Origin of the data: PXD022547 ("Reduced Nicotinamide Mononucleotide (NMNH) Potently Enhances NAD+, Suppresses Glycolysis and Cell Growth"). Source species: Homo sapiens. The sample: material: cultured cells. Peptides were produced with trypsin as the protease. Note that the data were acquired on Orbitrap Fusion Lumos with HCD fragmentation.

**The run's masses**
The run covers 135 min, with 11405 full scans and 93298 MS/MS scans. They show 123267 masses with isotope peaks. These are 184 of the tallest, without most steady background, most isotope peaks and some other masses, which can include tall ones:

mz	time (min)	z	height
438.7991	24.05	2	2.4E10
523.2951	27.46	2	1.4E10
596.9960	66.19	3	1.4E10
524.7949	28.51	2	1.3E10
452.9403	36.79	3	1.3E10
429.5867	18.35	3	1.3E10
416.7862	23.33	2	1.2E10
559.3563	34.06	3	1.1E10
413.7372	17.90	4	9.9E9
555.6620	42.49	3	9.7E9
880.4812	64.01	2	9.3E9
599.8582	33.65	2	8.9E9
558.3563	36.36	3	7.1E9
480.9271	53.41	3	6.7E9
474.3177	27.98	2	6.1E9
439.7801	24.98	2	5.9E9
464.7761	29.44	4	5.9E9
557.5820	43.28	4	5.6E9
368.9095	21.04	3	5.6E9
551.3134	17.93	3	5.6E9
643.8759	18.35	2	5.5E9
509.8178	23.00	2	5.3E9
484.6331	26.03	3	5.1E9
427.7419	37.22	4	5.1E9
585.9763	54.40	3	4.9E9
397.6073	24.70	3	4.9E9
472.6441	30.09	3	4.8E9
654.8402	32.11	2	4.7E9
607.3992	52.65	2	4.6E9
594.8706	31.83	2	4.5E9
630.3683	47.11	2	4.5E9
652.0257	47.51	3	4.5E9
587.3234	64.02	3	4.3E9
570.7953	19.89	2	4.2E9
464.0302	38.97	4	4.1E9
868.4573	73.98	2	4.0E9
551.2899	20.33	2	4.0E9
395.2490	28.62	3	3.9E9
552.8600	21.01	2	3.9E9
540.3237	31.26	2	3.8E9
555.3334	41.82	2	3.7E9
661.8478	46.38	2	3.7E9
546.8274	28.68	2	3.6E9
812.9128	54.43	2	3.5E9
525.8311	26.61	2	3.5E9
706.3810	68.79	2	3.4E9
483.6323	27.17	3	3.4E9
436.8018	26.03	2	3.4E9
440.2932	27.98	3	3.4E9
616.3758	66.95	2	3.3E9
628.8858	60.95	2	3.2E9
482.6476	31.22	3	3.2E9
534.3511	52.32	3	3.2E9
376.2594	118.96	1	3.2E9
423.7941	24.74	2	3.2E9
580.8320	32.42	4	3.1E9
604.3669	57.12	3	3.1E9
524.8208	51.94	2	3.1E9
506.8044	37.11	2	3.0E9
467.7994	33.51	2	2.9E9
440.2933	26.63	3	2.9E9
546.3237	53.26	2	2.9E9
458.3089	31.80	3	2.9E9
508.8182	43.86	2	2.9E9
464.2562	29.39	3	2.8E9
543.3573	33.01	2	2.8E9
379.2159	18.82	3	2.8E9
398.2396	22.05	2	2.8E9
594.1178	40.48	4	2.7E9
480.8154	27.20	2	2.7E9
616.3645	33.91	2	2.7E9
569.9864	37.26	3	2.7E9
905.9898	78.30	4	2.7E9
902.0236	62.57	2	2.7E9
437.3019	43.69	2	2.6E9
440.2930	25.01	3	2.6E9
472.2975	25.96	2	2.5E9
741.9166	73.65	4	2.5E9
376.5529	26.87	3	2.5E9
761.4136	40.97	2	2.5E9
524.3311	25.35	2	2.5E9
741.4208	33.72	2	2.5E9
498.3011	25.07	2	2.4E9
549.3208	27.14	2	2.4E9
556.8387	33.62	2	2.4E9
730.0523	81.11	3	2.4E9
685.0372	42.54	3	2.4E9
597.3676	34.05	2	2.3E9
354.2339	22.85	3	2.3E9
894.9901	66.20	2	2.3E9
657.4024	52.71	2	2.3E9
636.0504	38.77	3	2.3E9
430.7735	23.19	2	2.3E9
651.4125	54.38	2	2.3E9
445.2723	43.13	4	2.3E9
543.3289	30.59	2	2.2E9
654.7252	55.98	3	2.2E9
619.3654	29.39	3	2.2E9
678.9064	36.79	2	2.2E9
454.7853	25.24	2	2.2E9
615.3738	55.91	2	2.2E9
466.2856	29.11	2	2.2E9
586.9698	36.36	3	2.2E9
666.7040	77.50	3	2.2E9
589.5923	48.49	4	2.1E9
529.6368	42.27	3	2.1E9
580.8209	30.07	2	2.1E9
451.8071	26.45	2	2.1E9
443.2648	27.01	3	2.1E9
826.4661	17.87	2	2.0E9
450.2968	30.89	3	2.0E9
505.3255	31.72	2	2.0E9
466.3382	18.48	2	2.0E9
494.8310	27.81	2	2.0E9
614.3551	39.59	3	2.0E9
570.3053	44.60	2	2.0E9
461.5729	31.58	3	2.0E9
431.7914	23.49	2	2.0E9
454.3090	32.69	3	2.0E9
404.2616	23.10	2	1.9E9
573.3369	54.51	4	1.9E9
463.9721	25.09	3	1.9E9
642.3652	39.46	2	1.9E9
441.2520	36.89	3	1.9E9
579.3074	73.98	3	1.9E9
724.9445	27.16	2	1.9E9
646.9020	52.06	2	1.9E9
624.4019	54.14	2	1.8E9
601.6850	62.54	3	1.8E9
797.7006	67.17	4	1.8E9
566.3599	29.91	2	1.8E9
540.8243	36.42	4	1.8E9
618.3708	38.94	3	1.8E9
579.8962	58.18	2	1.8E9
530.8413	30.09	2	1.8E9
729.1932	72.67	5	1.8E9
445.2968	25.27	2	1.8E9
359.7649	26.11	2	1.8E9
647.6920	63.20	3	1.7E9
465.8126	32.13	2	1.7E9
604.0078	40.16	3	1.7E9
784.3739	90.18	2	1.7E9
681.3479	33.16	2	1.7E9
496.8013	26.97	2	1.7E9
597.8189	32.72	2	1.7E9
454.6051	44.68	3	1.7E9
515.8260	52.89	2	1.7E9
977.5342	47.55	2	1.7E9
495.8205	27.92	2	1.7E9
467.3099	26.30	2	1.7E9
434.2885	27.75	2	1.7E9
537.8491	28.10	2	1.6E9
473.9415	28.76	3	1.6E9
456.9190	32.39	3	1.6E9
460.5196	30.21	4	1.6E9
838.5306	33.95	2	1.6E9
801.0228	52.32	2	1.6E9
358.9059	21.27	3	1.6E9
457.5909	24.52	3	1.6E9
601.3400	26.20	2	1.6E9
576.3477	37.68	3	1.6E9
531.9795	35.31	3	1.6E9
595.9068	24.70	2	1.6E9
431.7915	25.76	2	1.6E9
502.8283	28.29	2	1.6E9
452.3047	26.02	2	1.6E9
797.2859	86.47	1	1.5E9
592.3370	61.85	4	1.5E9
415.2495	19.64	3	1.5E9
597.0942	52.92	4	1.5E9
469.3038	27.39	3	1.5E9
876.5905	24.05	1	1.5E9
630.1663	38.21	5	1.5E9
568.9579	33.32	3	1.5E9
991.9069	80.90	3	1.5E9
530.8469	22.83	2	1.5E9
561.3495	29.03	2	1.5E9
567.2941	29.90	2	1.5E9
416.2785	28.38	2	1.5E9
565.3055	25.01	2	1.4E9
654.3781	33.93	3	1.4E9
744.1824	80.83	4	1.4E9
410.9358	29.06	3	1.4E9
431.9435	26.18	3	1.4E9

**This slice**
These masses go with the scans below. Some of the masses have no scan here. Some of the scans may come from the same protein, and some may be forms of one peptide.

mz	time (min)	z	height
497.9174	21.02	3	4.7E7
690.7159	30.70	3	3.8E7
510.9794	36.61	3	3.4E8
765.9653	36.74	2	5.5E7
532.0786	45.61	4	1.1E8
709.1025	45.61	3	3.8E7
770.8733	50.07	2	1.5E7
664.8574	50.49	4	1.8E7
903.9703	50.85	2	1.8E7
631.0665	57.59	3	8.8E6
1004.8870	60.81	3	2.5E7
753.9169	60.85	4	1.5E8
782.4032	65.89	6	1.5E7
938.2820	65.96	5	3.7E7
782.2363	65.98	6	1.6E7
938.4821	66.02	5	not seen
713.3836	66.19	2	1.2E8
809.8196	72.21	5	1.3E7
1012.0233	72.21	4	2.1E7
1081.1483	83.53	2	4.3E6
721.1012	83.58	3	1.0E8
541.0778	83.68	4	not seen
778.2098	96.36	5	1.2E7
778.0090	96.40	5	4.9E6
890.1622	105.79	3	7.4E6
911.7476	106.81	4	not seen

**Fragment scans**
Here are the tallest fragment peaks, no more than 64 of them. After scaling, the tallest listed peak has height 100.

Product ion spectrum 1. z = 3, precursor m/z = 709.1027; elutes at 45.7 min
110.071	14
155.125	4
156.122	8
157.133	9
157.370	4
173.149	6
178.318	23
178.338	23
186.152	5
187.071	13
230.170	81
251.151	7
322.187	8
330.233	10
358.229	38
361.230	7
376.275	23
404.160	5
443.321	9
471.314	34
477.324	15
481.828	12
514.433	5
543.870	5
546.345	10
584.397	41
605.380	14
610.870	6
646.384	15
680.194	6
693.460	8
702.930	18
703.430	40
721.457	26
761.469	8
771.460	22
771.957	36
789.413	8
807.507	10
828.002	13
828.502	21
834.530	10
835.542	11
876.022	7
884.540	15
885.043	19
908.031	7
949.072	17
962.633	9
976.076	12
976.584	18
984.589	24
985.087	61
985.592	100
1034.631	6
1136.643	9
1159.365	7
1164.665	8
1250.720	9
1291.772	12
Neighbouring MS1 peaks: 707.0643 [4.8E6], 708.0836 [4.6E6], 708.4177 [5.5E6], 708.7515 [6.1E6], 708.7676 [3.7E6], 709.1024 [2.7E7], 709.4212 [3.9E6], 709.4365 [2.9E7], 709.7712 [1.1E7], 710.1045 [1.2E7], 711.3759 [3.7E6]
Rank 1: (tmt)-QLLHLAEEK(tmt)QTK(tmt) (99%)
Assignments: 110.07 (Imm-H), 230.17 (intact tag), 251.15 (internal LH), 322.19 (internal HLA), 330.23 (a1), 358.23 (b1), 361.23 (b4²⁺), 376.28 (y1), 443.32 (a2), 471.31 (b2), 477.32 (y2), 481.83 (y4²⁺), 546.35 (y5²⁺), 584.40 (b3), 605.38 (y3), 610.87 (y6²⁺), 646.38 (y7²⁺), 693.46 (a4), 702.93 (y8²⁺), 703.43 (precursor-NH3³⁺), 721.46 (b4), 771.46 (y9²⁺), 771.96 (y9²⁺+i), 828.00 (y10²⁺), 828.50 (y10²⁺+i), 834.53 (b5), 876.02 (y11-NH3²⁺), 884.54 (y11²⁺), 885.04 (y11²⁺+i), 962.63 (y4), 1034.63 (b7), 1291.77 (y7)

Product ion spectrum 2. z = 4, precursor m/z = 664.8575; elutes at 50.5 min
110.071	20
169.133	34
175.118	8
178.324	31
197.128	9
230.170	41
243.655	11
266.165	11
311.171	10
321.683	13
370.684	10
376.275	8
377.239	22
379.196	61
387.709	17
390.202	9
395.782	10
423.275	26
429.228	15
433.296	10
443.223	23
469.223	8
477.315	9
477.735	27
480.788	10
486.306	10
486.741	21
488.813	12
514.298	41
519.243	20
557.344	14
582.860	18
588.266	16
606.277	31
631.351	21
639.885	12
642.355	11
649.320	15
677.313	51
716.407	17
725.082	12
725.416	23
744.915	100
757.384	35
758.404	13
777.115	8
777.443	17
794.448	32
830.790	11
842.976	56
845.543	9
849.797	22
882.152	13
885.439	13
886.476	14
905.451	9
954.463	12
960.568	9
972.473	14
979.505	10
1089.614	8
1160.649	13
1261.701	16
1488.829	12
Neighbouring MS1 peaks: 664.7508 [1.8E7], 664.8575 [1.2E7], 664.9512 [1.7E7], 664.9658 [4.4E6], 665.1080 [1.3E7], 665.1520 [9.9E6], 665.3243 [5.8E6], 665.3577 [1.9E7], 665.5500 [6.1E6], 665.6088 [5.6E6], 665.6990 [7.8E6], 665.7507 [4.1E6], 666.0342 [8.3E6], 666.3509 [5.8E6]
Rank 1: (tmt)-FHQDQSPVGGLTAEDIEK(tmt)AR (99%)
Assignments: 110.07 (Imm-H), 169.13 (internal PV-CO), 175.12 (y1), 197.13 (internal PV), 230.17 (intact tag), 311.17 (internal PVGG), 321.68 (b3²⁺), 370.68 (b4-NH3²⁺), 377.24 (b1), 379.20 (b4²⁺), 423.28 (y5²⁺), 443.22 (b5²⁺), 477.74 (b6-H2O²⁺), 480.79 (y6²⁺), 486.31 (a2), 486.74 (b6²⁺), 514.30 (b2), 631.35 (y9²⁺), 642.36 (b3), 716.41 (y11²⁺), 744.92 (y12²⁺), 757.38 (b4), 794.45 (y13²⁺), 842.98 (y14²⁺), 845.54 (y5), 885.44 (b5), 954.46 (b6-H2O), 960.57 (y6), 972.47 (b6), 1089.61 (y7), 1160.65 (y8), 1261.70 (y9), 1488.83 (y12)

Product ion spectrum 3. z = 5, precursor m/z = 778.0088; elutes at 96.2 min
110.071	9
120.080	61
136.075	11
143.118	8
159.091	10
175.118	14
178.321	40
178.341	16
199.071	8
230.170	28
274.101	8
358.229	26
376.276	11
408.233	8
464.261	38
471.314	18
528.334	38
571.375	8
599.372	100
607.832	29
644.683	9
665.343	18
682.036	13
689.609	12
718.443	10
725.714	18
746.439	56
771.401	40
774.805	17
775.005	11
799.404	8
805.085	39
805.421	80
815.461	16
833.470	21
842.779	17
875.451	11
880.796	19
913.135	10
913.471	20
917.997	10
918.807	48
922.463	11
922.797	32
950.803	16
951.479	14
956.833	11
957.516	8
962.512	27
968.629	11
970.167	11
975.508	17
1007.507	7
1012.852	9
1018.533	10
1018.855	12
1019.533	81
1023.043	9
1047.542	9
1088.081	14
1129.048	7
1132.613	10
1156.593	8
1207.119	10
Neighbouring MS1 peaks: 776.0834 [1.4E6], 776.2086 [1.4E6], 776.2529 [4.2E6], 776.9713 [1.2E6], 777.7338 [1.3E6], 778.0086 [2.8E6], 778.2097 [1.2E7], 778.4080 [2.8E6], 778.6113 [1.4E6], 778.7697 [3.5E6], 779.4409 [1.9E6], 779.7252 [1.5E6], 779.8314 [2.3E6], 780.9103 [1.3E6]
Rank 1: (tmt)-QIGAFSEGINNLTHMLK(tmt)EDDMFK(tmt)DFAAR (99%)
Assignments: 110.07 (Imm-H), 120.08 (Imm-F), 175.12 (y1), 230.17 (intact tag), 274.10 (internal SEG), 358.23 (b1), 464.26 (y4), 471.31 (b2), 528.33 (b3), 571.38 (a4), 599.37 (b4), 607.83 (y8²⁺), 665.34 (y9²⁺), 682.04 (y13³⁺), 718.44 (a5), 725.71 (y14³⁺), 746.44 (b5), 771.40 (y15³⁺), 805.09 (y16³⁺), 805.42 (y16³⁺+i), 815.46 (b6-H2O), 833.47 (b6), 842.78 (y17³⁺), 880.80 (y18³⁺), 918.81 (y19³⁺), 962.51 (b7), 975.51 (y21³⁺), 1018.53 (y22³⁺), 1019.53 (b8), 1047.54 (y23³⁺), 1088.08 (y14²⁺), 1132.61 (b9), 1156.59 (y15²⁺), 1207.12 (y16²⁺)

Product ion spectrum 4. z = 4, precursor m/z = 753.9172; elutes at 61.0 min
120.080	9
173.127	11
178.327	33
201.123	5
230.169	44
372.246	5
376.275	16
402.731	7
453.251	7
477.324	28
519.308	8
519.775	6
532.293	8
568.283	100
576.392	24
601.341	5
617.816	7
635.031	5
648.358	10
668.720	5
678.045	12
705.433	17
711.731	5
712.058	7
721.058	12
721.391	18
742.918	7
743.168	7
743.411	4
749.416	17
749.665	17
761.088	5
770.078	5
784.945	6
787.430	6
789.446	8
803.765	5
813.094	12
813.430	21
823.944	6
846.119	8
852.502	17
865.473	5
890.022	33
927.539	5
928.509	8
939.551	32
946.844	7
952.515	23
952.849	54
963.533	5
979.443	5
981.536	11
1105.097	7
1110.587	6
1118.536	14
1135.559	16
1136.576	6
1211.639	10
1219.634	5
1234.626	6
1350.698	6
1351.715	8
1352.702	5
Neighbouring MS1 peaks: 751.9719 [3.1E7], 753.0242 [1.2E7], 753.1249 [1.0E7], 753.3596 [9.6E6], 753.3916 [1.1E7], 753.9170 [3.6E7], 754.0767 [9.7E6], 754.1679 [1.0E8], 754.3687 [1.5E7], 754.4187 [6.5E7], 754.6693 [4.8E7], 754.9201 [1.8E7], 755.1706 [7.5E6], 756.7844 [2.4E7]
Rank 1: (tmt)-AAFERESDVPLK(tmt)TEEFEVTK(tmt) (99%)
Assignments: 120.08 (Imm-F), 173.13 (internal VT-CO), 201.12 (internal VT), 230.17 (intact tag), 372.25 (b2), 376.28 (y1), 402.73 (b5²⁺), 477.32 (y2), 519.31 (b3), 568.28 (b8²⁺), 576.39 (y3), 601.34 (b12³⁺), 617.82 (b9²⁺), 635.03 (b13³⁺), 648.36 (b4), 678.05 (b14³⁺), 705.43 (y4), 721.06 (b15³⁺), 721.39 (b15³⁺+i), 749.42 (precursor-H2O⁴⁺), 749.67 (precursor-NH3⁴⁺), 770.08 (b16³⁺), 784.95 (y9²⁺), 787.43 (b5-NH3), 813.09 (b17³⁺), 813.43 (b17³⁺+i), 846.12 (b18³⁺), 852.50 (y5), 890.02 (y11²⁺), 927.54 (internal PLK(tmt)TEE), 939.55 (y12²⁺), 963.53 (y6-H2O), 981.54 (y6), 1105.10 (y15²⁺), 1110.59 (y7), 1118.54 (b8-NH3), 1135.56 (b8), 1211.64 (y8), 1234.63 (b9)

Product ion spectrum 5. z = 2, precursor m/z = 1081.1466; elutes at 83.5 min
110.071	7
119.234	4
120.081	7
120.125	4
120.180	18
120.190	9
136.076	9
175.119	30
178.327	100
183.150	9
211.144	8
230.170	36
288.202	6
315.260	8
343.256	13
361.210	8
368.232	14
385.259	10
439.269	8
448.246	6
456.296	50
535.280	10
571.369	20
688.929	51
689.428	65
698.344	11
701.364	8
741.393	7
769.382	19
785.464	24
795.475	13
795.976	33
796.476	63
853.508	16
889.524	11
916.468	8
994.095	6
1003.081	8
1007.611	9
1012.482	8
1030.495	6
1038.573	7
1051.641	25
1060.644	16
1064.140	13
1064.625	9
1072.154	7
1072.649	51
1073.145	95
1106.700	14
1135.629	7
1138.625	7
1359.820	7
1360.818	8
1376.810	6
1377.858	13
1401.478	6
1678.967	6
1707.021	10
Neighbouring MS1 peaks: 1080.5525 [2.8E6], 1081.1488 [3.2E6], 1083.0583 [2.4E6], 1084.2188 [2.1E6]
Rank 1: (tmt)-LLDVDNRVVLPIEAPIR (99%)
Assignments: 175.12 (y1), 230.17 (intact tag), 288.20 (y2), 315.26 (a1), 343.26 (b1), 368.23 (y3-NH3), 385.26 (y3), 439.27 (y4-NH3), 456.30 (y4), 571.37 (b3), 688.93 (y12²⁺), 689.43 (y12²⁺+i), 785.46 (b5), 795.48 (y7), 795.98 (y14²⁺), 853.51 (b13²⁺), 994.10 (b16²⁺), 1007.61 (y9), 1038.57 (b7-NH3), 1072.15 (precursor-H2O²⁺), 1072.65 (precursor-NH3²⁺), 1073.15 (precursor-NH3²⁺+i), 1106.70 (y10), 1359.82 (y12-NH3), 1360.82 (y12-NH3+i)

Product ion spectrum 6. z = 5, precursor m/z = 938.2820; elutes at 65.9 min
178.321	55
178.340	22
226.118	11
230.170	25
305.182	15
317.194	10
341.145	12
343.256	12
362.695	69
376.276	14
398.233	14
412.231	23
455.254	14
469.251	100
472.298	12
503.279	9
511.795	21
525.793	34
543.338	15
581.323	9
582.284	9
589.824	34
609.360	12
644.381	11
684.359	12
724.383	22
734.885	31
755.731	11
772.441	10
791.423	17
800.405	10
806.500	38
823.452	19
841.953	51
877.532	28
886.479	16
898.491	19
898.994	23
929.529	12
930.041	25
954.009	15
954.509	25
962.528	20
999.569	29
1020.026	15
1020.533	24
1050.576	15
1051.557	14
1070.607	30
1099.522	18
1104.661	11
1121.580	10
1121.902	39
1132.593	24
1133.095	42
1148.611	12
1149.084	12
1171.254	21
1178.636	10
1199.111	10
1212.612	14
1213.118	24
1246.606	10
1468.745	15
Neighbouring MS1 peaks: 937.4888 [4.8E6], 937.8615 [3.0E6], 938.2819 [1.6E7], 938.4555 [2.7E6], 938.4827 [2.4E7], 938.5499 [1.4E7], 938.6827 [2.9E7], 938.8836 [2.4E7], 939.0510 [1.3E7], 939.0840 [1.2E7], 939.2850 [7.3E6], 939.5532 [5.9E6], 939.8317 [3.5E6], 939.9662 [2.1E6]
Rank 1: (tmt)-LEHDVNIQFPDK(tmt)DDGNQPQDQITITGYEK(tmt)NTEAAR (99%)
Assignments: 226.12 (internal QP), 230.17 (intact tag), 305.18 (b3²⁺), 317.19 (y3), 341.15 (internal PQD), 343.26 (b1), 362.70 (b4²⁺), 412.23 (b5²⁺), 469.25 (b6²⁺), 472.30 (b2), 525.79 (b7²⁺), 589.82 (b8²⁺), 609.36 (b3), 684.36 (y10²⁺), 724.38 (b4), 734.89 (y11²⁺), 791.42 (y12²⁺), 800.41 (internal PDK(tmt)DD), 823.45 (b5), 841.95 (y13²⁺), 898.49 (y14²⁺), 898.99 (y14²⁺+i), 954.01 (y15-NH3²⁺), 954.51 (y15-NH3²⁺+i), 962.53 (y15²⁺), 1020.03 (y16²⁺), 1020.53 (y16²⁺+i), 1050.58 (b7), 1121.58 (y26³⁺), 1132.59 (y18²⁺), 1133.10 (y18²⁺+i), 1178.64 (b8), 1212.61 (b17²⁺), 1213.12 (b17²⁺+i), 1468.75 (y11)

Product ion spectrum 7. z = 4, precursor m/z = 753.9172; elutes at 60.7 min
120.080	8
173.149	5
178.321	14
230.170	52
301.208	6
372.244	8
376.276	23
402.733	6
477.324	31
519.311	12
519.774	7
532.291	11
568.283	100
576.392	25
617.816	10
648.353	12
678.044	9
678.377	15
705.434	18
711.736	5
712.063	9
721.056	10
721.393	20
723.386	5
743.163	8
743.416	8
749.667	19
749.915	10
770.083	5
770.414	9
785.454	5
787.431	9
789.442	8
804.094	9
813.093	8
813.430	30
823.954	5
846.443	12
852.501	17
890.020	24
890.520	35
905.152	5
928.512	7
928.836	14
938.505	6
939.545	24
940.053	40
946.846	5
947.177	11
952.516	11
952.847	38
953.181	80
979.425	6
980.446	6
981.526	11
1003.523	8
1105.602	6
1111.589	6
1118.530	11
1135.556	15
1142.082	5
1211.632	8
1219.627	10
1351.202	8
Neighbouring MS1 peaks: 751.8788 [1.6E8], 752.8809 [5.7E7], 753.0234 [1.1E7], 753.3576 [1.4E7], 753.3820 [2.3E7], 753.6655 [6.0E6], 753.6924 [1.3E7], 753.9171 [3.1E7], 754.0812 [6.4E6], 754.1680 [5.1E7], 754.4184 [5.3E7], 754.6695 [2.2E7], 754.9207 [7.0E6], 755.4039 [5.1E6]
The same precursor as scan 4 and at about the same time. Shared peaks include scan 4's y1, y2, y3, y4, y5, y8, y11²⁺ and y12²⁺.
Rank 1: (tmt)-AAFERESDVPLK(tmt)TEEFEVTK(tmt) (99%)
Assignments: 120.08 (Imm-F), 230.17 (intact tag), 301.21 (b1), 372.24 (b2), 376.28 (y1), 402.73 (b5²⁺), 477.32 (y2), 519.31 (b3), 568.28 (b8²⁺), 576.39 (y3), 617.82 (b9²⁺), 648.35 (b4), 678.04 (b14³⁺), 678.38 (b14³⁺+i), 705.43 (y4), 721.06 (b15³⁺), 721.39 (b15³⁺+i), 749.67 (precursor-NH3⁴⁺), 749.92 (precursor-NH3⁴⁺+i), 770.08 (b16³⁺), 770.41 (b16³⁺+i), 787.43 (b5-NH3), 813.09 (b17³⁺), 852.50 (y5), 890.02 (y11²⁺), 890.52 (y11²⁺+i), 939.55 (y12²⁺), 940.05 (y12²⁺+i), 1118.53 (b8-NH3), 1135.56 (b8), 1211.63 (y8)

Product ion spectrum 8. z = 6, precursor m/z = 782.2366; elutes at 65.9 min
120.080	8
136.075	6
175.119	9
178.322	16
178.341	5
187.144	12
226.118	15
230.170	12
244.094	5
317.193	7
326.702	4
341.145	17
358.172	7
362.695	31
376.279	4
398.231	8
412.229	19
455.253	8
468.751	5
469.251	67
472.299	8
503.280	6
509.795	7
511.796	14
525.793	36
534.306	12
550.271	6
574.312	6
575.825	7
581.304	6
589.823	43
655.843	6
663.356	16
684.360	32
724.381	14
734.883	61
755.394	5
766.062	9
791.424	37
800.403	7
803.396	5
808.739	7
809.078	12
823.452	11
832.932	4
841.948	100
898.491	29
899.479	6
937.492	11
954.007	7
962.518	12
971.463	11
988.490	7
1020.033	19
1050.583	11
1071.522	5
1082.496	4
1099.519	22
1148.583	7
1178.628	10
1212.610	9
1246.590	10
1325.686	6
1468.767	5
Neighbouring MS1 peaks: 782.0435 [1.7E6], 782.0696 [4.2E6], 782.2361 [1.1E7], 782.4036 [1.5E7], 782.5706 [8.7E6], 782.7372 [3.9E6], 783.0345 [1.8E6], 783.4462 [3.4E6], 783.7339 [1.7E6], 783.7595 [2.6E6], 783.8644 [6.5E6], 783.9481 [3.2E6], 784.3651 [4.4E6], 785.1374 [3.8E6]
Rank 1: (tmt)-LEHDVNIQFPDK(tmt)DDGNQPQDQITITGYEK(tmt)NTEAAR as its M+1 isotope (98%)
Assignments: 120.08 (Imm-F), 136.08 (Imm-Y), 175.12 (y1), 226.12 (internal QP), 230.17 (intact tag), 244.09 (internal QD), 317.19 (y3), 341.15 (internal PQD), 362.70 (b4²⁺), 412.23 (b5²⁺), 469.25 (b6²⁺), 472.30 (b2), 509.80 (y7²⁺), 525.79 (b7²⁺), 574.31 (y8²⁺), 581.30 (b8-NH3²⁺), 589.82 (b8²⁺), 655.84 (y9²⁺), 663.36 (b9²⁺), 684.36 (y10²⁺), 724.38 (b4), 734.88 (y11²⁺), 755.39 (y18³⁺), 766.06 (b16³⁺), 791.42 (y12²⁺), 800.40 (internal PDK(tmt)DD), 808.74 (b17³⁺), 809.08 (b17³⁺+i), 823.45 (b5), 841.95 (y13²⁺), 898.49 (y14²⁺), 937.49 (b6), 954.01 (y15-NH3²⁺), 962.52 (y15²⁺), 1020.03 (y16²⁺), 1050.58 (b7), 1148.58 (b16²⁺), 1178.63 (b8), 1212.61 (b17²⁺), 1468.77 (y11)

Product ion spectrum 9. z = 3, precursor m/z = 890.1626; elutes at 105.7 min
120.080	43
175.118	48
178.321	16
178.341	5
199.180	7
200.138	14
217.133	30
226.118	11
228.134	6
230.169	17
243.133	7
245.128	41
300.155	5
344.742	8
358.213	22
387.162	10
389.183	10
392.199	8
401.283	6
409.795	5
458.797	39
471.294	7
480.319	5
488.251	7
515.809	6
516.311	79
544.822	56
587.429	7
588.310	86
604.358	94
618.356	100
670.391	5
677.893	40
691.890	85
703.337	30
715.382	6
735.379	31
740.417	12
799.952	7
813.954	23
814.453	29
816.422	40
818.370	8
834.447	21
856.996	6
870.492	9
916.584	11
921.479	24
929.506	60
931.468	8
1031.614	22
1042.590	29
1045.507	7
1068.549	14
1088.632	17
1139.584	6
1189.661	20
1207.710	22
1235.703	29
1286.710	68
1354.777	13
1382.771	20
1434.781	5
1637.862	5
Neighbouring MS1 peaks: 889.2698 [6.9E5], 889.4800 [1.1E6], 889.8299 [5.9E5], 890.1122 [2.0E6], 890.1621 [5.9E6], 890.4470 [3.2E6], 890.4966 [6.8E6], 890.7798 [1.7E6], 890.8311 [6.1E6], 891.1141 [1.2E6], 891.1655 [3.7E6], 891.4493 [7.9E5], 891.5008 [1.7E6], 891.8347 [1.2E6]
Rank 1: (tmt)-K(tmt)TLDDGFFPFIILDAINDR (99%)
Assignments: 120.08 (Imm-F), 175.12 (y1), 200.14 (internal IN-CO), 217.13 (internal FP-CO), 228.13 (internal IN), 230.17 (intact tag), 245.13 (internal FP), 300.16 (internal LDA), 344.74 (b2²⁺), 358.21 (internal PFI), 387.16 (y3-NH3), 392.20 (internal FFP), 401.28 (b3²⁺), 458.80 (b4²⁺), 471.29 (internal PFII), 516.31 (b5²⁺), 544.82 (b6²⁺), 587.43 (b1), 588.31 (y5), 618.36 (b7²⁺), 691.89 (b8²⁺), 703.34 (y6), 740.42 (b9²⁺), 813.95 (b10²⁺), 814.45 (b10²⁺+i), 816.42 (y7), 870.49 (b11²⁺), 916.58 (b4), 929.51 (y8), 1031.61 (b5), 1042.59 (y9), 1088.63 (b6), 1189.66 (y10), 1207.71 (a7), 1235.70 (b7), 1286.71 (y11), 1354.78 (a8), 1382.77 (b8), 1637.86 (y14)

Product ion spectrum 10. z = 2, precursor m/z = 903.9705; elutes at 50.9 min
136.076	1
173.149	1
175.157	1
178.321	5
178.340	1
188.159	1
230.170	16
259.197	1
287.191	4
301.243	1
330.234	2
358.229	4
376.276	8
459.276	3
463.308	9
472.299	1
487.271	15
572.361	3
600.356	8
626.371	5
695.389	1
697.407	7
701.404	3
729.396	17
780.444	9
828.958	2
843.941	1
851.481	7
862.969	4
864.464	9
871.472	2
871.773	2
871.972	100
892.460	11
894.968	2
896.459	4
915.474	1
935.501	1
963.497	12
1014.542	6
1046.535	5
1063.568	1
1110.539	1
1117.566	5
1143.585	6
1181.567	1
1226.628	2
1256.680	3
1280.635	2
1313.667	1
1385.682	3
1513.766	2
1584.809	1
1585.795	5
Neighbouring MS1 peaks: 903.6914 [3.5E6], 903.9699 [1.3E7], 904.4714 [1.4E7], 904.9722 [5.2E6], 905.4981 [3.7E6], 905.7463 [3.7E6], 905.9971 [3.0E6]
Rank 1: (tmt)-GAEIEYAM(ox)AYSK(tmt) (99%)
Assignments: 136.08 (Imm-Y), 230.17 (intact tag), 259.20 (a1), 287.19 (b1), 330.23 (a2), 358.23 (b2), 376.28 (y1), 459.28 (a3), 463.31 (y2), 487.27 (b3), 572.36 (a4), 600.36 (b4), 626.37 (y3), 697.41 (y4), 701.40 (a5), 729.40 (b5), 780.44 (y5-CH4SO), 851.48 (y6-CH4SO), 864.46 (a6), 871.97 (precursor-CH4SO²⁺), 892.46 (b6), 894.97 (precursor-H2O²⁺), 915.47 (y6), 935.50 (a7), 963.50 (b7), 1014.54 (y7-CH4SO), 1046.54 (b8-CH4SO), 1110.54 (b8), 1117.57 (b9-CH4SO), 1143.59 (y8-CH4SO), 1181.57 (b9), 1280.64 (b10-CH4SO)

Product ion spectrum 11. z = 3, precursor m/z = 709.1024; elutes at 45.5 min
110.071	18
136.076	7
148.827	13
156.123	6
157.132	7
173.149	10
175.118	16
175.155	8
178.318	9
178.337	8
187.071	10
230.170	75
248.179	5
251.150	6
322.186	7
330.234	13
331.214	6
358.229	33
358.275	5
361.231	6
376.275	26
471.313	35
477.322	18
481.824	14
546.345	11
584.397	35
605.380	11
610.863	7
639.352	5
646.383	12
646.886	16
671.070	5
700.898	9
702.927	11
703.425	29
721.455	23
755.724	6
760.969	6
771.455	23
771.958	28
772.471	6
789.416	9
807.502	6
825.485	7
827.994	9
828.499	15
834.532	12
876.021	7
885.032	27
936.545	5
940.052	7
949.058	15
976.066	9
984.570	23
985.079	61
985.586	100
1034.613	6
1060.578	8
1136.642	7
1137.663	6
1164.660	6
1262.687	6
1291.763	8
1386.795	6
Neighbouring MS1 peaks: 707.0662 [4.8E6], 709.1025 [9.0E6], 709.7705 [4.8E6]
The same precursor as scan 1 and at about the same time. Shared peaks include that scan's y4²⁺, y5²⁺, y6²⁺, y7, y7²⁺, y8²⁺, y9²⁺ and y10²⁺.
Rank 1: (tmt)-QLLHLAEEK(tmt)QTK(tmt) (99%)
Assignments: 110.07 (Imm-H), 230.17 (intact tag), 322.19 (internal HLA), 330.23 (a1), 358.23 (b1), 361.23 (b4²⁺), 376.28 (y1), 471.31 (b2), 477.32 (y2), 481.82 (y4²⁺), 546.35 (y5²⁺), 584.40 (b3), 605.38 (y3), 610.86 (y6²⁺), 646.38 (y7²⁺), 646.89 (y7²⁺+i), 702.93 (y8²⁺), 703.43 (precursor-NH3³⁺), 721.46 (b4), 760.97 (b9²⁺), 771.46 (y9²⁺), 771.96 (y9²⁺+i), 827.99 (y10²⁺), 828.50 (y10²⁺+i), 834.53 (b5), 876.02 (y11-NH3²⁺), 1034.61 (b7), 1291.76 (y7)

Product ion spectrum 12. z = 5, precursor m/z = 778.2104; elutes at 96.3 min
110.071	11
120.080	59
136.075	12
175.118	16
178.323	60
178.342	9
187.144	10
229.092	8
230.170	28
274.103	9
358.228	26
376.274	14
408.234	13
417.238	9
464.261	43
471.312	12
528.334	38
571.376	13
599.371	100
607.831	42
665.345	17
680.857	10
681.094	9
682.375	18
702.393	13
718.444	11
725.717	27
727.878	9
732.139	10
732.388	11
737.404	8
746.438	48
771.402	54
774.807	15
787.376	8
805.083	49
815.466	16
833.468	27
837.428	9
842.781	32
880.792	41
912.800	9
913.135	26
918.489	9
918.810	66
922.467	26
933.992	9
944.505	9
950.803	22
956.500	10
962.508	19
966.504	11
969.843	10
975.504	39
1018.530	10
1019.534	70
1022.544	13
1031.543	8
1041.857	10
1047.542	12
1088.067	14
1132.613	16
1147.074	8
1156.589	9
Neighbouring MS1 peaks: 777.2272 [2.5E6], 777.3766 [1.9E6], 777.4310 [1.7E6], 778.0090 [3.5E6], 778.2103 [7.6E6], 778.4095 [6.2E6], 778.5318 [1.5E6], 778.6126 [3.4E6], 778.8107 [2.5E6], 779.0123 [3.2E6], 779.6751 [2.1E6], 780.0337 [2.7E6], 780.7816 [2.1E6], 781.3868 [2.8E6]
Rank 1: (tmt)-QIGAFSEGINNLTHMLK(tmt)EDDMFK(tmt)DFAAR as its M+1 isotope (98%)
Assignments: 110.07 (Imm-H), 120.08 (Imm-F), 175.12 (y1), 229.09 (internal NN), 230.17 (intact tag), 274.10 (internal SEG), 358.23 (b1), 464.26 (y4), 471.31 (b2), 528.33 (b3), 571.38 (a4), 599.37 (b4), 607.83 (y8²⁺), 665.35 (y9²⁺), 718.44 (a5), 725.72 (y14³⁺), 746.44 (b5), 771.40 (y15³⁺), 787.38 (y11²⁺), 805.08 (y16³⁺), 815.47 (b6-H2O), 833.47 (b6), 842.78 (y17³⁺), 880.79 (y18³⁺), 918.81 (y19³⁺), 944.51 (b7-H2O), 956.50 (y20³⁺), 962.51 (b7), 975.50 (y21³⁺), 1018.53 (y22³⁺), 1019.53 (b8), 1022.54 (y13²⁺), 1047.54 (y23³⁺), 1088.07 (y14²⁺), 1132.61 (b9), 1156.59 (y15²⁺)

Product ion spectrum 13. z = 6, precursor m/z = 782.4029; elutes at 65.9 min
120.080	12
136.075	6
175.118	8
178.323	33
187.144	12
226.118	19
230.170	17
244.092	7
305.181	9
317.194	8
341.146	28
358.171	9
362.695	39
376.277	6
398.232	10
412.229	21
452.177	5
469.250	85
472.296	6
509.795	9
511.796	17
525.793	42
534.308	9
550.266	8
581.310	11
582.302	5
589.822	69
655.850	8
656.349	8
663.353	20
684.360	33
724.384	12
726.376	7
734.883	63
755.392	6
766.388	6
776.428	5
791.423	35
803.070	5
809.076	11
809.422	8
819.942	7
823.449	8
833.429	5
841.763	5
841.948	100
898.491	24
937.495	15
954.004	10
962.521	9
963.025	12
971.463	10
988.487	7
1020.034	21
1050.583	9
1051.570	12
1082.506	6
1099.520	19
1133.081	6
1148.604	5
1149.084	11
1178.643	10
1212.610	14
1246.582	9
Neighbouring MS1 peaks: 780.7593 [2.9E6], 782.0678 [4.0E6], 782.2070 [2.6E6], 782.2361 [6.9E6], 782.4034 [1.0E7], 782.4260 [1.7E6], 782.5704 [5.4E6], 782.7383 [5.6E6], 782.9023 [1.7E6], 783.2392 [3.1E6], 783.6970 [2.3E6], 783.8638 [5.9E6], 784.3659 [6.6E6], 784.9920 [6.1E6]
Rank 1: (tmt)-LEHDVNIQFPDK(tmt)DDGNQPQDQITITGYEK(tmt)NTEAAR as its M+2 isotope (90%); (tmt)-LEHDVNIQFPDK(tmt)DDGNQPQ(deam)DQITITGYEK(tmt)NTEAAR as its M+1 isotope (5%)
A deamidated peptide is hard to tell from a heavier isotope of the unmodified one.
Assignments (best match): 120.08 (Imm-F), 136.08 (Imm-Y), 175.12 (y1), 226.12 (internal QP), 230.17 (intact tag), 244.09 (internal QD), 305.18 (b3²⁺), 317.19 (y3), 341.15 (internal PQD), 362.70 (b4²⁺), 412.23 (b5²⁺), 469.25 (b6²⁺), 472.30 (b2), 509.80 (y7²⁺), 525.79 (b7²⁺), 581.31 (b8-NH3²⁺), 589.82 (b8²⁺), 655.85 (y9²⁺), 656.35 (y9²⁺+i), 663.35 (b9²⁺), 684.36 (y10²⁺), 724.38 (b4), 726.38 (y11-NH3²⁺), 734.88 (y11²⁺), 755.39 (y18³⁺), 791.42 (y12²⁺), 823.45 (b5), 833.43 (y13-NH3²⁺), 841.95 (y13²⁺), 898.49 (y14²⁺), 937.50 (b6), 954.00 (y15-NH3²⁺), 962.52 (y15²⁺), 963.03 (y15²⁺+i), 1020.03 (y16²⁺), 1050.58 (b7), 1178.64 (b8), 1212.61 (b17²⁺)

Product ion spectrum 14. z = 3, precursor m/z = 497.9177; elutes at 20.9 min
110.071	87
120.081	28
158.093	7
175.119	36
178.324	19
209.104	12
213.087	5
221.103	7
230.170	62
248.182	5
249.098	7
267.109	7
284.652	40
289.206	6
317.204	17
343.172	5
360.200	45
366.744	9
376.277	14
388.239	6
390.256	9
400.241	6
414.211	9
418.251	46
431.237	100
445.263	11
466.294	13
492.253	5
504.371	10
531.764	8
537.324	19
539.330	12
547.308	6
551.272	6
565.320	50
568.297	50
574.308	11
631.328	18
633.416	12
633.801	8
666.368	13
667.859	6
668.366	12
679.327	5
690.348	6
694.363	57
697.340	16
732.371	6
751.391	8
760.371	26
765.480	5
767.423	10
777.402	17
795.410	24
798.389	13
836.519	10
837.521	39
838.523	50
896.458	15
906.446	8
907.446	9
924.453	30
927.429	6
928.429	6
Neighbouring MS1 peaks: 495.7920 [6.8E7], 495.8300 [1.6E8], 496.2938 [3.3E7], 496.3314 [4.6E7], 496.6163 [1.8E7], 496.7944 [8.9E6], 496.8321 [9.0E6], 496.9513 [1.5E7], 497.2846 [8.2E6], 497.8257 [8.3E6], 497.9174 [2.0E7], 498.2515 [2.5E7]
Rank 1: (tmt)-STFETEHAGQR (99%)
Assignments: 110.07 (Imm-H), 120.08 (Imm-F), 158.09 (y1-NH3), 175.12 (y1), 209.10 (internal HA), 230.17 (intact tag), 249.10 (internal EH-H2O), 267.11 (internal EH), 284.65 (y5²⁺), 289.21 (a1), 317.20 (b1), 343.17 (y3-NH3), 360.20 (y3), 390.26 (a2), 400.24 (b2-H2O), 414.21 (y4-NH3), 418.25 (b2), 431.24 (y4), 537.32 (a3), 547.31 (b3-H2O), 551.27 (y5-NH3), 565.32 (b3), 568.30 (y5), 666.37 (a4), 679.33 (y6-H2O), 694.36 (b4), 697.34 (y6), 777.40 (b5-H2O), 795.41 (b5), 798.39 (y7), 896.46 (a6), 906.45 (b6-H2O), 924.45 (b6), 927.43 (y8), 928.43 (y8+i)

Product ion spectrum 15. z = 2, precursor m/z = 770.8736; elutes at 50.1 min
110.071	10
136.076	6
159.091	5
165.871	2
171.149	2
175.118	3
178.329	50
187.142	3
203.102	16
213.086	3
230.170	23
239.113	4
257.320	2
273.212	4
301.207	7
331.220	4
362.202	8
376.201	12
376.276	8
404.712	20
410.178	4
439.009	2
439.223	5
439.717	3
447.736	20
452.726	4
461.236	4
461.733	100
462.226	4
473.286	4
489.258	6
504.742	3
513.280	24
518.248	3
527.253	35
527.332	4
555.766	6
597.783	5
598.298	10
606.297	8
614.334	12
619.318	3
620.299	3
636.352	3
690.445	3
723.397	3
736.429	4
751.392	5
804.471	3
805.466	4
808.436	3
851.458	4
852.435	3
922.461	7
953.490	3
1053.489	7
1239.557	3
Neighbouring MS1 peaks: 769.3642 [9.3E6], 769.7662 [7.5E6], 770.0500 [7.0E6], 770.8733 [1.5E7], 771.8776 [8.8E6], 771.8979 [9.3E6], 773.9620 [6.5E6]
Rank 1: (tmt)-APDTHGNMWVPS (99%)
Assignments: 110.07 (Imm-H), 159.09 (Imm-W), 203.10 (y2), 213.09 (internal PD), 230.17 (intact tag), 239.11 (internal TH), 273.21 (a1), 301.21 (b1), 404.71 (b6²⁺), 410.18 (internal THGN), 452.73 (b7-H2O²⁺), 461.73 (b7²⁺), 513.28 (b3), 518.25 (b8-H2O²⁺), 527.25 (b8²⁺), 614.33 (b4), 620.30 (b9²⁺), 723.40 (a5), 751.39 (b5), 922.46 (b7), 1053.49 (b8)

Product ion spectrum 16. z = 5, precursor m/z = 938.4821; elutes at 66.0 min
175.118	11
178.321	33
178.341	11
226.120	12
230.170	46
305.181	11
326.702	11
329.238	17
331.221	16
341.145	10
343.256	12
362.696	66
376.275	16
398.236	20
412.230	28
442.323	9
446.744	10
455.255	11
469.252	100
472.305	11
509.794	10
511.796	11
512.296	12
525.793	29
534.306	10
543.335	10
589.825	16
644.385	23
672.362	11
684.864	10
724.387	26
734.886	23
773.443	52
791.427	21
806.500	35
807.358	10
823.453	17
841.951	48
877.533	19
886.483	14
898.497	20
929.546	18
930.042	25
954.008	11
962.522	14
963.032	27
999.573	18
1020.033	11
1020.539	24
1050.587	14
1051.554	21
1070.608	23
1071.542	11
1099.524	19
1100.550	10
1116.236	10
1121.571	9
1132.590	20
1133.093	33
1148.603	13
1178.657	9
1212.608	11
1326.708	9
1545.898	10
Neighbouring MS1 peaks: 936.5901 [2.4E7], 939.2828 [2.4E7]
Rank 1: (tmt)-LEHDVNIQFPDK(tmt)DDGNQPQDQITITGYEK(tmt)NTEAAR as its M+1 isotope (98%)
Assignments: 175.12 (y1), 226.12 (internal QP), 230.17 (intact tag), 305.18 (b3²⁺), 341.15 (internal PQD), 343.26 (b1), 362.70 (b4²⁺), 412.23 (b5²⁺), 469.25 (b6²⁺), 472.31 (b2), 509.79 (y7²⁺), 525.79 (b7²⁺), 589.83 (b8²⁺), 724.39 (b4), 734.89 (y11²⁺), 791.43 (y12²⁺), 823.45 (b5), 841.95 (y13²⁺), 898.50 (y14²⁺), 954.01 (y15-NH3²⁺), 962.52 (y15²⁺), 963.03 (y15²⁺+i), 1020.03 (y16²⁺), 1020.54 (y16²⁺+i), 1050.59 (b7), 1121.57 (y26³⁺), 1132.59 (y18²⁺), 1133.09 (y18²⁺+i), 1148.60 (b16²⁺), 1178.66 (b8), 1212.61 (b17²⁺)

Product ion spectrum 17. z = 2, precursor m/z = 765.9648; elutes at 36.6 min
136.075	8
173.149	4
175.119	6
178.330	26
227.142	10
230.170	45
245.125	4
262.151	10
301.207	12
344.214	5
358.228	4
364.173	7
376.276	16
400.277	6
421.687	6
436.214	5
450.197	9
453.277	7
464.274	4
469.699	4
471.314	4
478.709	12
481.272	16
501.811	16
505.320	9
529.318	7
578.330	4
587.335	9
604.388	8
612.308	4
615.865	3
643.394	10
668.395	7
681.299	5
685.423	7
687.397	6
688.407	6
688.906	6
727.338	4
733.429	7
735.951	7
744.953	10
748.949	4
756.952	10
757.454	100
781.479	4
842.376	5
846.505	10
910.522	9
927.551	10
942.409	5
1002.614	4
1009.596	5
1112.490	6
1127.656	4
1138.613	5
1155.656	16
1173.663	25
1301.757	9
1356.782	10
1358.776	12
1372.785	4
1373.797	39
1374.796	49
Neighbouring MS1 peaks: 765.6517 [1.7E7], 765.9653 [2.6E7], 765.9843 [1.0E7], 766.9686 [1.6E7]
Rank 1: (tmt)-AVERLEVEK(tmt) (99%)
Assignments: 230.17 (intact tag), 301.21 (b1), 376.28 (y1), 400.28 (b2), 464.27 (b6²⁺), 501.81 (y6²⁺), 505.32 (y2), 529.32 (b3), 578.33 (b8²⁺), 604.39 (y3), 615.87 (y8²⁺), 668.40 (b4-NH3), 685.42 (b4), 733.43 (y4), 756.95 (precursor-H2O²⁺), 757.45 (precursor-NH3²⁺), 781.48 (b5-NH3), 846.51 (y5), 910.52 (b6-NH3), 927.55 (b6), 1002.61 (y6), 1009.60 (b7-NH3), 1127.66 (a8), 1155.66 (b8)

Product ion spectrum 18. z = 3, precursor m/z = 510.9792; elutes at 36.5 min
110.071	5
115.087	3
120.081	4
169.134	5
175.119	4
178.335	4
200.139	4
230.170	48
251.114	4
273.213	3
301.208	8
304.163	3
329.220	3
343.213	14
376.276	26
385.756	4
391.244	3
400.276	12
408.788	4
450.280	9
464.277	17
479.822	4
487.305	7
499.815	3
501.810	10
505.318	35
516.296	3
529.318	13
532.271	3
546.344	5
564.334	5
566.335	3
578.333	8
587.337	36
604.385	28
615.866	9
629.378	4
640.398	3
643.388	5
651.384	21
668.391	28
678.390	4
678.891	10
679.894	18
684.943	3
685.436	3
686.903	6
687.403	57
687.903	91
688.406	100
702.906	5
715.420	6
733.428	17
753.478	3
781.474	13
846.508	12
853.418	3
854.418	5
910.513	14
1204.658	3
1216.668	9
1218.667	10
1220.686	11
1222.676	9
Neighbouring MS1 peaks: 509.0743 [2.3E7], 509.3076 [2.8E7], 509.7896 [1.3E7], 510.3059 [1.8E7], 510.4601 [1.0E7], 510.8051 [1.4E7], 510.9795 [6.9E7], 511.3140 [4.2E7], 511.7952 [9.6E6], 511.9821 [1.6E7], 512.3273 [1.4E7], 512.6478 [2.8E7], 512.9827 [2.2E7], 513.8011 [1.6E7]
The same neutral mass as scan 17, in a different charge state and at about the same time. The peaks in common include that scan's b8²⁺, y1, y2, y3, y4, y5, y6²⁺ and y8²⁺.
Rank 1: (tmt)-AVERLEVEK(tmt) (99%)
Assignments: 230.17 (intact tag), 273.21 (a1), 301.21 (b1), 343.21 (b4²⁺), 376.28 (y1), 391.24 (b5-NH3²⁺), 400.28 (b2), 464.28 (b6²⁺), 487.31 (y2-H2O), 501.81 (y6²⁺), 505.32 (y2), 529.32 (b3), 566.34 (y7²⁺), 578.33 (b8²⁺), 604.39 (y3), 615.87 (y8²⁺), 668.39 (b4-NH3), 715.42 (y4-H2O), 733.43 (y4), 781.47 (b5-NH3), 846.51 (y5), 910.51 (b6-NH3)

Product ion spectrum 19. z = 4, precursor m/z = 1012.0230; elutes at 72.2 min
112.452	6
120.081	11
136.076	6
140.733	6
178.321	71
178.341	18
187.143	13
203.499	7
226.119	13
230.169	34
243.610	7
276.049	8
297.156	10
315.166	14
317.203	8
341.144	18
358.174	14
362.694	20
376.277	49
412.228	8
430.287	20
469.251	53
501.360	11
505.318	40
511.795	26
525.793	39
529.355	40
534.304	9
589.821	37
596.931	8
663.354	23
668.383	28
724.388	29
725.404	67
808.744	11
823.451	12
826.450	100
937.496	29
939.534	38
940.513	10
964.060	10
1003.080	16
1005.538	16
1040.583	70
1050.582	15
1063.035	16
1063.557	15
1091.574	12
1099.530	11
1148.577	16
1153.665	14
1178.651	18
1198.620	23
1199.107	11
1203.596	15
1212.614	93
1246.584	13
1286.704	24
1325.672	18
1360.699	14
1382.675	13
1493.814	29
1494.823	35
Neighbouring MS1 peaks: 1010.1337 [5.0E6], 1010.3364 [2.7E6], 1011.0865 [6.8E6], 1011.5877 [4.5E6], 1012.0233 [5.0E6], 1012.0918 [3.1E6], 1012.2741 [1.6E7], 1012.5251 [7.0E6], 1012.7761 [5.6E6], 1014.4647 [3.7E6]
Compared with scan 6, this peptide measures about 642.31 Da lighter. Shared peaks include that scan's b5, b5²⁺, b6²⁺, b7, b7²⁺, b8, b8²⁺ and b17²⁺. Moved by the same mass: scan 6's y11 to 826.45 (y5 here).
Rank 1: (tmt)-LEHDVNIQFPDK(tmt)DDGNQPQDQITITGYEK(tmt) (99%)
Assignments: 120.08 (Imm-F), 136.08 (Imm-Y), 226.12 (internal QP), 230.17 (intact tag), 341.14 (internal PQD), 362.69 (b4²⁺), 376.28 (y1), 412.23 (b5²⁺), 469.25 (b6²⁺), 505.32 (y2), 511.80 (y7-H2O²⁺), 525.79 (b7²⁺), 589.82 (b8²⁺), 663.35 (b9²⁺), 668.38 (y3), 724.39 (b4), 725.40 (y4), 808.74 (b17³⁺), 823.45 (b5), 826.45 (y5), 937.50 (b6), 939.53 (y6), 1005.54 (b13²⁺), 1040.58 (y7), 1050.58 (b7), 1091.57 (b15²⁺), 1148.58 (b16²⁺), 1153.67 (y8), 1178.65 (b8), 1203.60 (b17-H2O²⁺), 1212.61 (b17²⁺), 1360.70 (y20²⁺), 1382.68 (b20²⁺)

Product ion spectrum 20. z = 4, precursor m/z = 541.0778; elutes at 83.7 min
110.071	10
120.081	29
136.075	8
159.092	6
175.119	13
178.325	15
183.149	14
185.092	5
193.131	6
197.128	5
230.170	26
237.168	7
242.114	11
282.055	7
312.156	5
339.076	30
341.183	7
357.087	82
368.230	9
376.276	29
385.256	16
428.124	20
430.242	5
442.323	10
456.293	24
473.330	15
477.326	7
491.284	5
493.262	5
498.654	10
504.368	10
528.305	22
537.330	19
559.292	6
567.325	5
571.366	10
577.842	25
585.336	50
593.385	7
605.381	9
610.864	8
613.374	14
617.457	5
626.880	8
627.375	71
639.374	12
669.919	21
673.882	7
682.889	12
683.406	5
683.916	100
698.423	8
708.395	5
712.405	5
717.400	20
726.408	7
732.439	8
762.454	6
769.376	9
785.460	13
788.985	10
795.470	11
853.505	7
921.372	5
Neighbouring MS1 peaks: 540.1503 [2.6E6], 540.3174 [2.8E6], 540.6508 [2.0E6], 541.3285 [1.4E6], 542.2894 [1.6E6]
The same neutral mass as scan 5, at another charge and at about the same time. Recurring here: scan 5's b3, b5, b13²⁺, y1, y3, y4 and y7.
Rank 1: (tmt)-LLDVDNRVVLPIEAPIR (99%)
Assignments: 175.12 (y1), 193.13 (y3²⁺), 230.17 (intact tag), 368.23 (y3-NH3), 385.26 (y3), 456.29 (y4), 528.31 (b7²⁺), 567.33 (y5-H2O), 571.37 (b3), 577.84 (b8²⁺), 585.34 (y5), 627.38 (b9²⁺), 683.92 (b10²⁺), 698.42 (y6), 732.44 (b11²⁺), 785.46 (b5), 788.99 (b12²⁺), 795.47 (y7), 853.51 (b13²⁺)

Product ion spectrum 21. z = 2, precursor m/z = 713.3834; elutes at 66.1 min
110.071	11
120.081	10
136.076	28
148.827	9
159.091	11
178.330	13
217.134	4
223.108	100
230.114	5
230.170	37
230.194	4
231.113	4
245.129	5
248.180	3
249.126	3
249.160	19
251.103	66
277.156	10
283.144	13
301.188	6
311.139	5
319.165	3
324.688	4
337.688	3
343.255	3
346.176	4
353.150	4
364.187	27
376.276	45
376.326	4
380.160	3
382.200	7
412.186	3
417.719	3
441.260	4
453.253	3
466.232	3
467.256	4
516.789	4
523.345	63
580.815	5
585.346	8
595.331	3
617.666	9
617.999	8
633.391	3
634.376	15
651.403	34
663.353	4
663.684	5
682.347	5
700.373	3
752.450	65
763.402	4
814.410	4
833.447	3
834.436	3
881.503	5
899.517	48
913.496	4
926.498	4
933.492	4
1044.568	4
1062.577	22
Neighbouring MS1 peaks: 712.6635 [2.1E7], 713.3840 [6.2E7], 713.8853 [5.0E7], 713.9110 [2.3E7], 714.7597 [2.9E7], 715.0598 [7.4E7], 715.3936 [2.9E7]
Rank 1: SYLYFTQFK(tmt) (99%)
Assignments: 120.08 (Imm-F), 136.08 (Imm-Y), 223.11 (a2), 230.11 (internal TQ), 230.17 (intact tag), 231.11 (internal FT-H2O), 249.13 (internal FT), 249.16 (internal YL-CO), 251.10 (b2), 277.16 (internal YL), 283.14 (internal YF-CO), 311.14 (internal YF), 346.18 (b3-H2O), 364.19 (b3), 376.28 (y1), 412.19 (internal YFT), 441.26 (y5-H2O²⁺), 523.35 (y2), 633.39 (y3-H2O), 634.38 (y3-NH3), 651.40 (y3), 752.45 (y4), 881.50 (y5-H2O), 899.52 (y5), 1044.57 (y6-H2O), 1062.58 (y6)

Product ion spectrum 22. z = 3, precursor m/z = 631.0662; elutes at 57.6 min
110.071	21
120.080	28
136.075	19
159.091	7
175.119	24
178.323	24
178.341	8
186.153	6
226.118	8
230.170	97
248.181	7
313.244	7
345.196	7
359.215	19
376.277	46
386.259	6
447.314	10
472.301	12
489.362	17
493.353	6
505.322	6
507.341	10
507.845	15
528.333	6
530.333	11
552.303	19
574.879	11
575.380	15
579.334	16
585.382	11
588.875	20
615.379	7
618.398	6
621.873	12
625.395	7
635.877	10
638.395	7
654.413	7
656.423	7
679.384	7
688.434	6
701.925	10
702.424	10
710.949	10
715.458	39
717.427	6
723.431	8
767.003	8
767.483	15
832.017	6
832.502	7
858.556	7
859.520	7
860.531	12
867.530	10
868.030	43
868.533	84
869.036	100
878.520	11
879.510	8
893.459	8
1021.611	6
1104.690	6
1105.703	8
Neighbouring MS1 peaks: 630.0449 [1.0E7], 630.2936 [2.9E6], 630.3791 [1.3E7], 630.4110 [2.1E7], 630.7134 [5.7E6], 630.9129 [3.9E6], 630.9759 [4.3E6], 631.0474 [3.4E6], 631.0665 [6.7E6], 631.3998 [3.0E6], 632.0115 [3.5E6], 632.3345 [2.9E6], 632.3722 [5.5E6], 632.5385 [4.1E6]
Rank 1: (tmt)-EILAK(tmt)YPEIK(tmt) (99%)
Assignments: 136.08 (Imm-Y), 230.17 (intact tag), 359.22 (b1), 376.28 (y1), 472.30 (b2), 489.36 (y2), 507.34 (b5²⁺), 585.38 (b3), 588.88 (b6²⁺), 618.40 (y3), 625.40 (precursor-NH3³⁺), 656.42 (b4), 701.93 (b8²⁺), 702.42 (b8²⁺+i), 715.46 (y4), 767.00 (y9²⁺), 878.52 (y5)

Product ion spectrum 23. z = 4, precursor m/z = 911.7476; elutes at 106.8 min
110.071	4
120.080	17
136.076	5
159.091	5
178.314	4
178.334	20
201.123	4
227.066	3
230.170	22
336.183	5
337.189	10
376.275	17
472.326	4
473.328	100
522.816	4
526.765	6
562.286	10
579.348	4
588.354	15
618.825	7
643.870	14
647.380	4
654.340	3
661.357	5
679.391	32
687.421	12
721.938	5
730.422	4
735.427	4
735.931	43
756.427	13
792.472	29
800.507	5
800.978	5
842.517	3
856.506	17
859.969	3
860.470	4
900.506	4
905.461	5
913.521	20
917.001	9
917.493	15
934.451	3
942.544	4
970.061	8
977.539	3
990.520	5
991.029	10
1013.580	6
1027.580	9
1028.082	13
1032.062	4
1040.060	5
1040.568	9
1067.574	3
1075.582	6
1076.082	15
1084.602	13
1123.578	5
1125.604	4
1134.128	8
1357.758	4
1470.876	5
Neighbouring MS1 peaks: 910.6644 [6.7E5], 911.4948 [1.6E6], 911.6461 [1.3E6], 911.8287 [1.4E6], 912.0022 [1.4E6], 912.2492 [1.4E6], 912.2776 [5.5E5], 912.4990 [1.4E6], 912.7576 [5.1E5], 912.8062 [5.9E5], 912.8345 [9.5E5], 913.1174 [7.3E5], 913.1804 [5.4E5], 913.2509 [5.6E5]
Rank 1: (tmt)-EAQK(tmt)ELEALIQNLDNVVEDSM(ox)LVDPK(tmt) (99%)
Assignments: 230.17 (intact tag), 376.28 (y1), 473.33 (y2), 522.82 (b5²⁺), 579.35 (b6²⁺), 588.35 (y3), 643.87 (b7²⁺), 679.39 (b8²⁺), 687.42 (y4), 735.93 (b9²⁺), 792.47 (b10²⁺), 800.51 (y5), 856.51 (b11²⁺), 913.52 (b12²⁺), 970.06 (b13²⁺), 1027.58 (b14²⁺), 1028.08 (b14²⁺+i), 1075.58 (b15-H2O²⁺), 1076.08 (b15-NH3²⁺), 1084.60 (b15²⁺), 1125.60 (b16-NH3²⁺), 1134.13 (b16²⁺), 1357.76 (b8), 1470.88 (b9)

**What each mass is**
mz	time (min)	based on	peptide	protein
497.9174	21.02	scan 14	(tmt)-STFETEHAGQR	YLPM1
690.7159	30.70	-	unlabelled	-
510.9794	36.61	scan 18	(tmt)-AVERLEVEK(tmt)	HDLBP
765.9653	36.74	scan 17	(tmt)-AVERLEVEK(tmt)	HDLBP
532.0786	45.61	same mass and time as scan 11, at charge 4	(tmt)-QLLHLAEEK(tmt)QTK(tmt)	HDLBP
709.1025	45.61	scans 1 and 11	(tmt)-QLLHLAEEK(tmt)QTK(tmt)	HDLBP
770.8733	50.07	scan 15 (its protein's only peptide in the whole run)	(tmt)-APDTHGNMWVPS	TDP1 (rests on one peptide)
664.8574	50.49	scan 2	(tmt)-FHQDQSPVGGLTAEDIEK(tmt)AR	COQ8A
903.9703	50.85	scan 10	(tmt)-GAEIEYAM(ox)AYSK(tmt)	MYDGF
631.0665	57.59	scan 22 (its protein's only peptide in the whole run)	(tmt)-EILAK(tmt)YPEIK(tmt)	DEGS1 (rests on one peptide)
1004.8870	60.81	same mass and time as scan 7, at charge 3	(tmt)-AAFERESDVPLK(tmt)TEEFEVTK(tmt)	MYDGF
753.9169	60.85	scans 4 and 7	(tmt)-AAFERESDVPLK(tmt)TEEFEVTK(tmt)	MYDGF
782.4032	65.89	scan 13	(tmt)-LEHDVNIQFPDK(tmt)DDGNQPQDQITITGYEK(tmt)NTEAAR as its M+2 isotope	HDLBP
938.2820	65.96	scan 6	(tmt)-LEHDVNIQFPDK(tmt)DDGNQPQDQITITGYEK(tmt)NTEAAR	HDLBP
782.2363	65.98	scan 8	(tmt)-LEHDVNIQFPDK(tmt)DDGNQPQDQITITGYEK(tmt)NTEAAR as its M+1 isotope	HDLBP
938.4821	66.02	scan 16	(tmt)-LEHDVNIQFPDK(tmt)DDGNQPQDQITITGYEK(tmt)NTEAAR as its M+1 isotope	HDLBP
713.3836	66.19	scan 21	SYLYFTQFK(tmt)	MYDGF
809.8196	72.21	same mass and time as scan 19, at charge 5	(tmt)-LEHDVNIQFPDK(tmt)DDGNQPQDQITITGYEK(tmt)	HDLBP
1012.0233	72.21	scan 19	(tmt)-LEHDVNIQFPDK(tmt)DDGNQPQDQITITGYEK(tmt)	HDLBP
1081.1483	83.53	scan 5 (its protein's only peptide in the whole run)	(tmt)-LLDVDNRVVLPIEAPIR	MT-CO2 (rests on one peptide)
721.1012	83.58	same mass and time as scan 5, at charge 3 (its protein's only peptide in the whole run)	(tmt)-LLDVDNRVVLPIEAPIR	MT-CO2 (rests on one peptide)
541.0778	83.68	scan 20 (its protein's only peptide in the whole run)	(tmt)-LLDVDNRVVLPIEAPIR	MT-CO2 (rests on one peptide)
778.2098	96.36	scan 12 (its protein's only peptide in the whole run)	(tmt)-QIGAFSEGINNLTHMLK(tmt)EDDMFK(tmt)DFAAR as its M+1 isotope	PPFIBP1 (rests on one peptide)
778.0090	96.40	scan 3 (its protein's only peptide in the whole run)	(tmt)-QIGAFSEGINNLTHMLK(tmt)EDDMFK(tmt)DFAAR	PPFIBP1 (rests on one peptide)
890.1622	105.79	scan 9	(tmt)-K(tmt)TLDDGFFPFIILDAINDR	YLPM1
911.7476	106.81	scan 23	(tmt)-EAQK(tmt)ELEALIQNLDNVVEDSM(ox)LVDPK(tmt)	HDLBP

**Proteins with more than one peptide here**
- Scans 1, 6, 8, 11, 13, 16, 17, 18, 19 and 23: 5 peptides of Vigilin (HDLBP, Q00341). These scans cover residues 223-231, 715-726, 785-810 and 1080-1114 of its 1268 residues.
- Scans 4, 7, 10 and 21: 3 peptides of Myeloid-derived growth factor (MYDGF, Q969H8). These scans cover residues 101-109 and 114-145 of its 173 residues.
- Scans 9 and 14: 2 peptides of YLP motif-containing protein 1 (YLPM1, P49750). These scans cover residues 1673-1683 and 1919-1937 of its 2146 residues.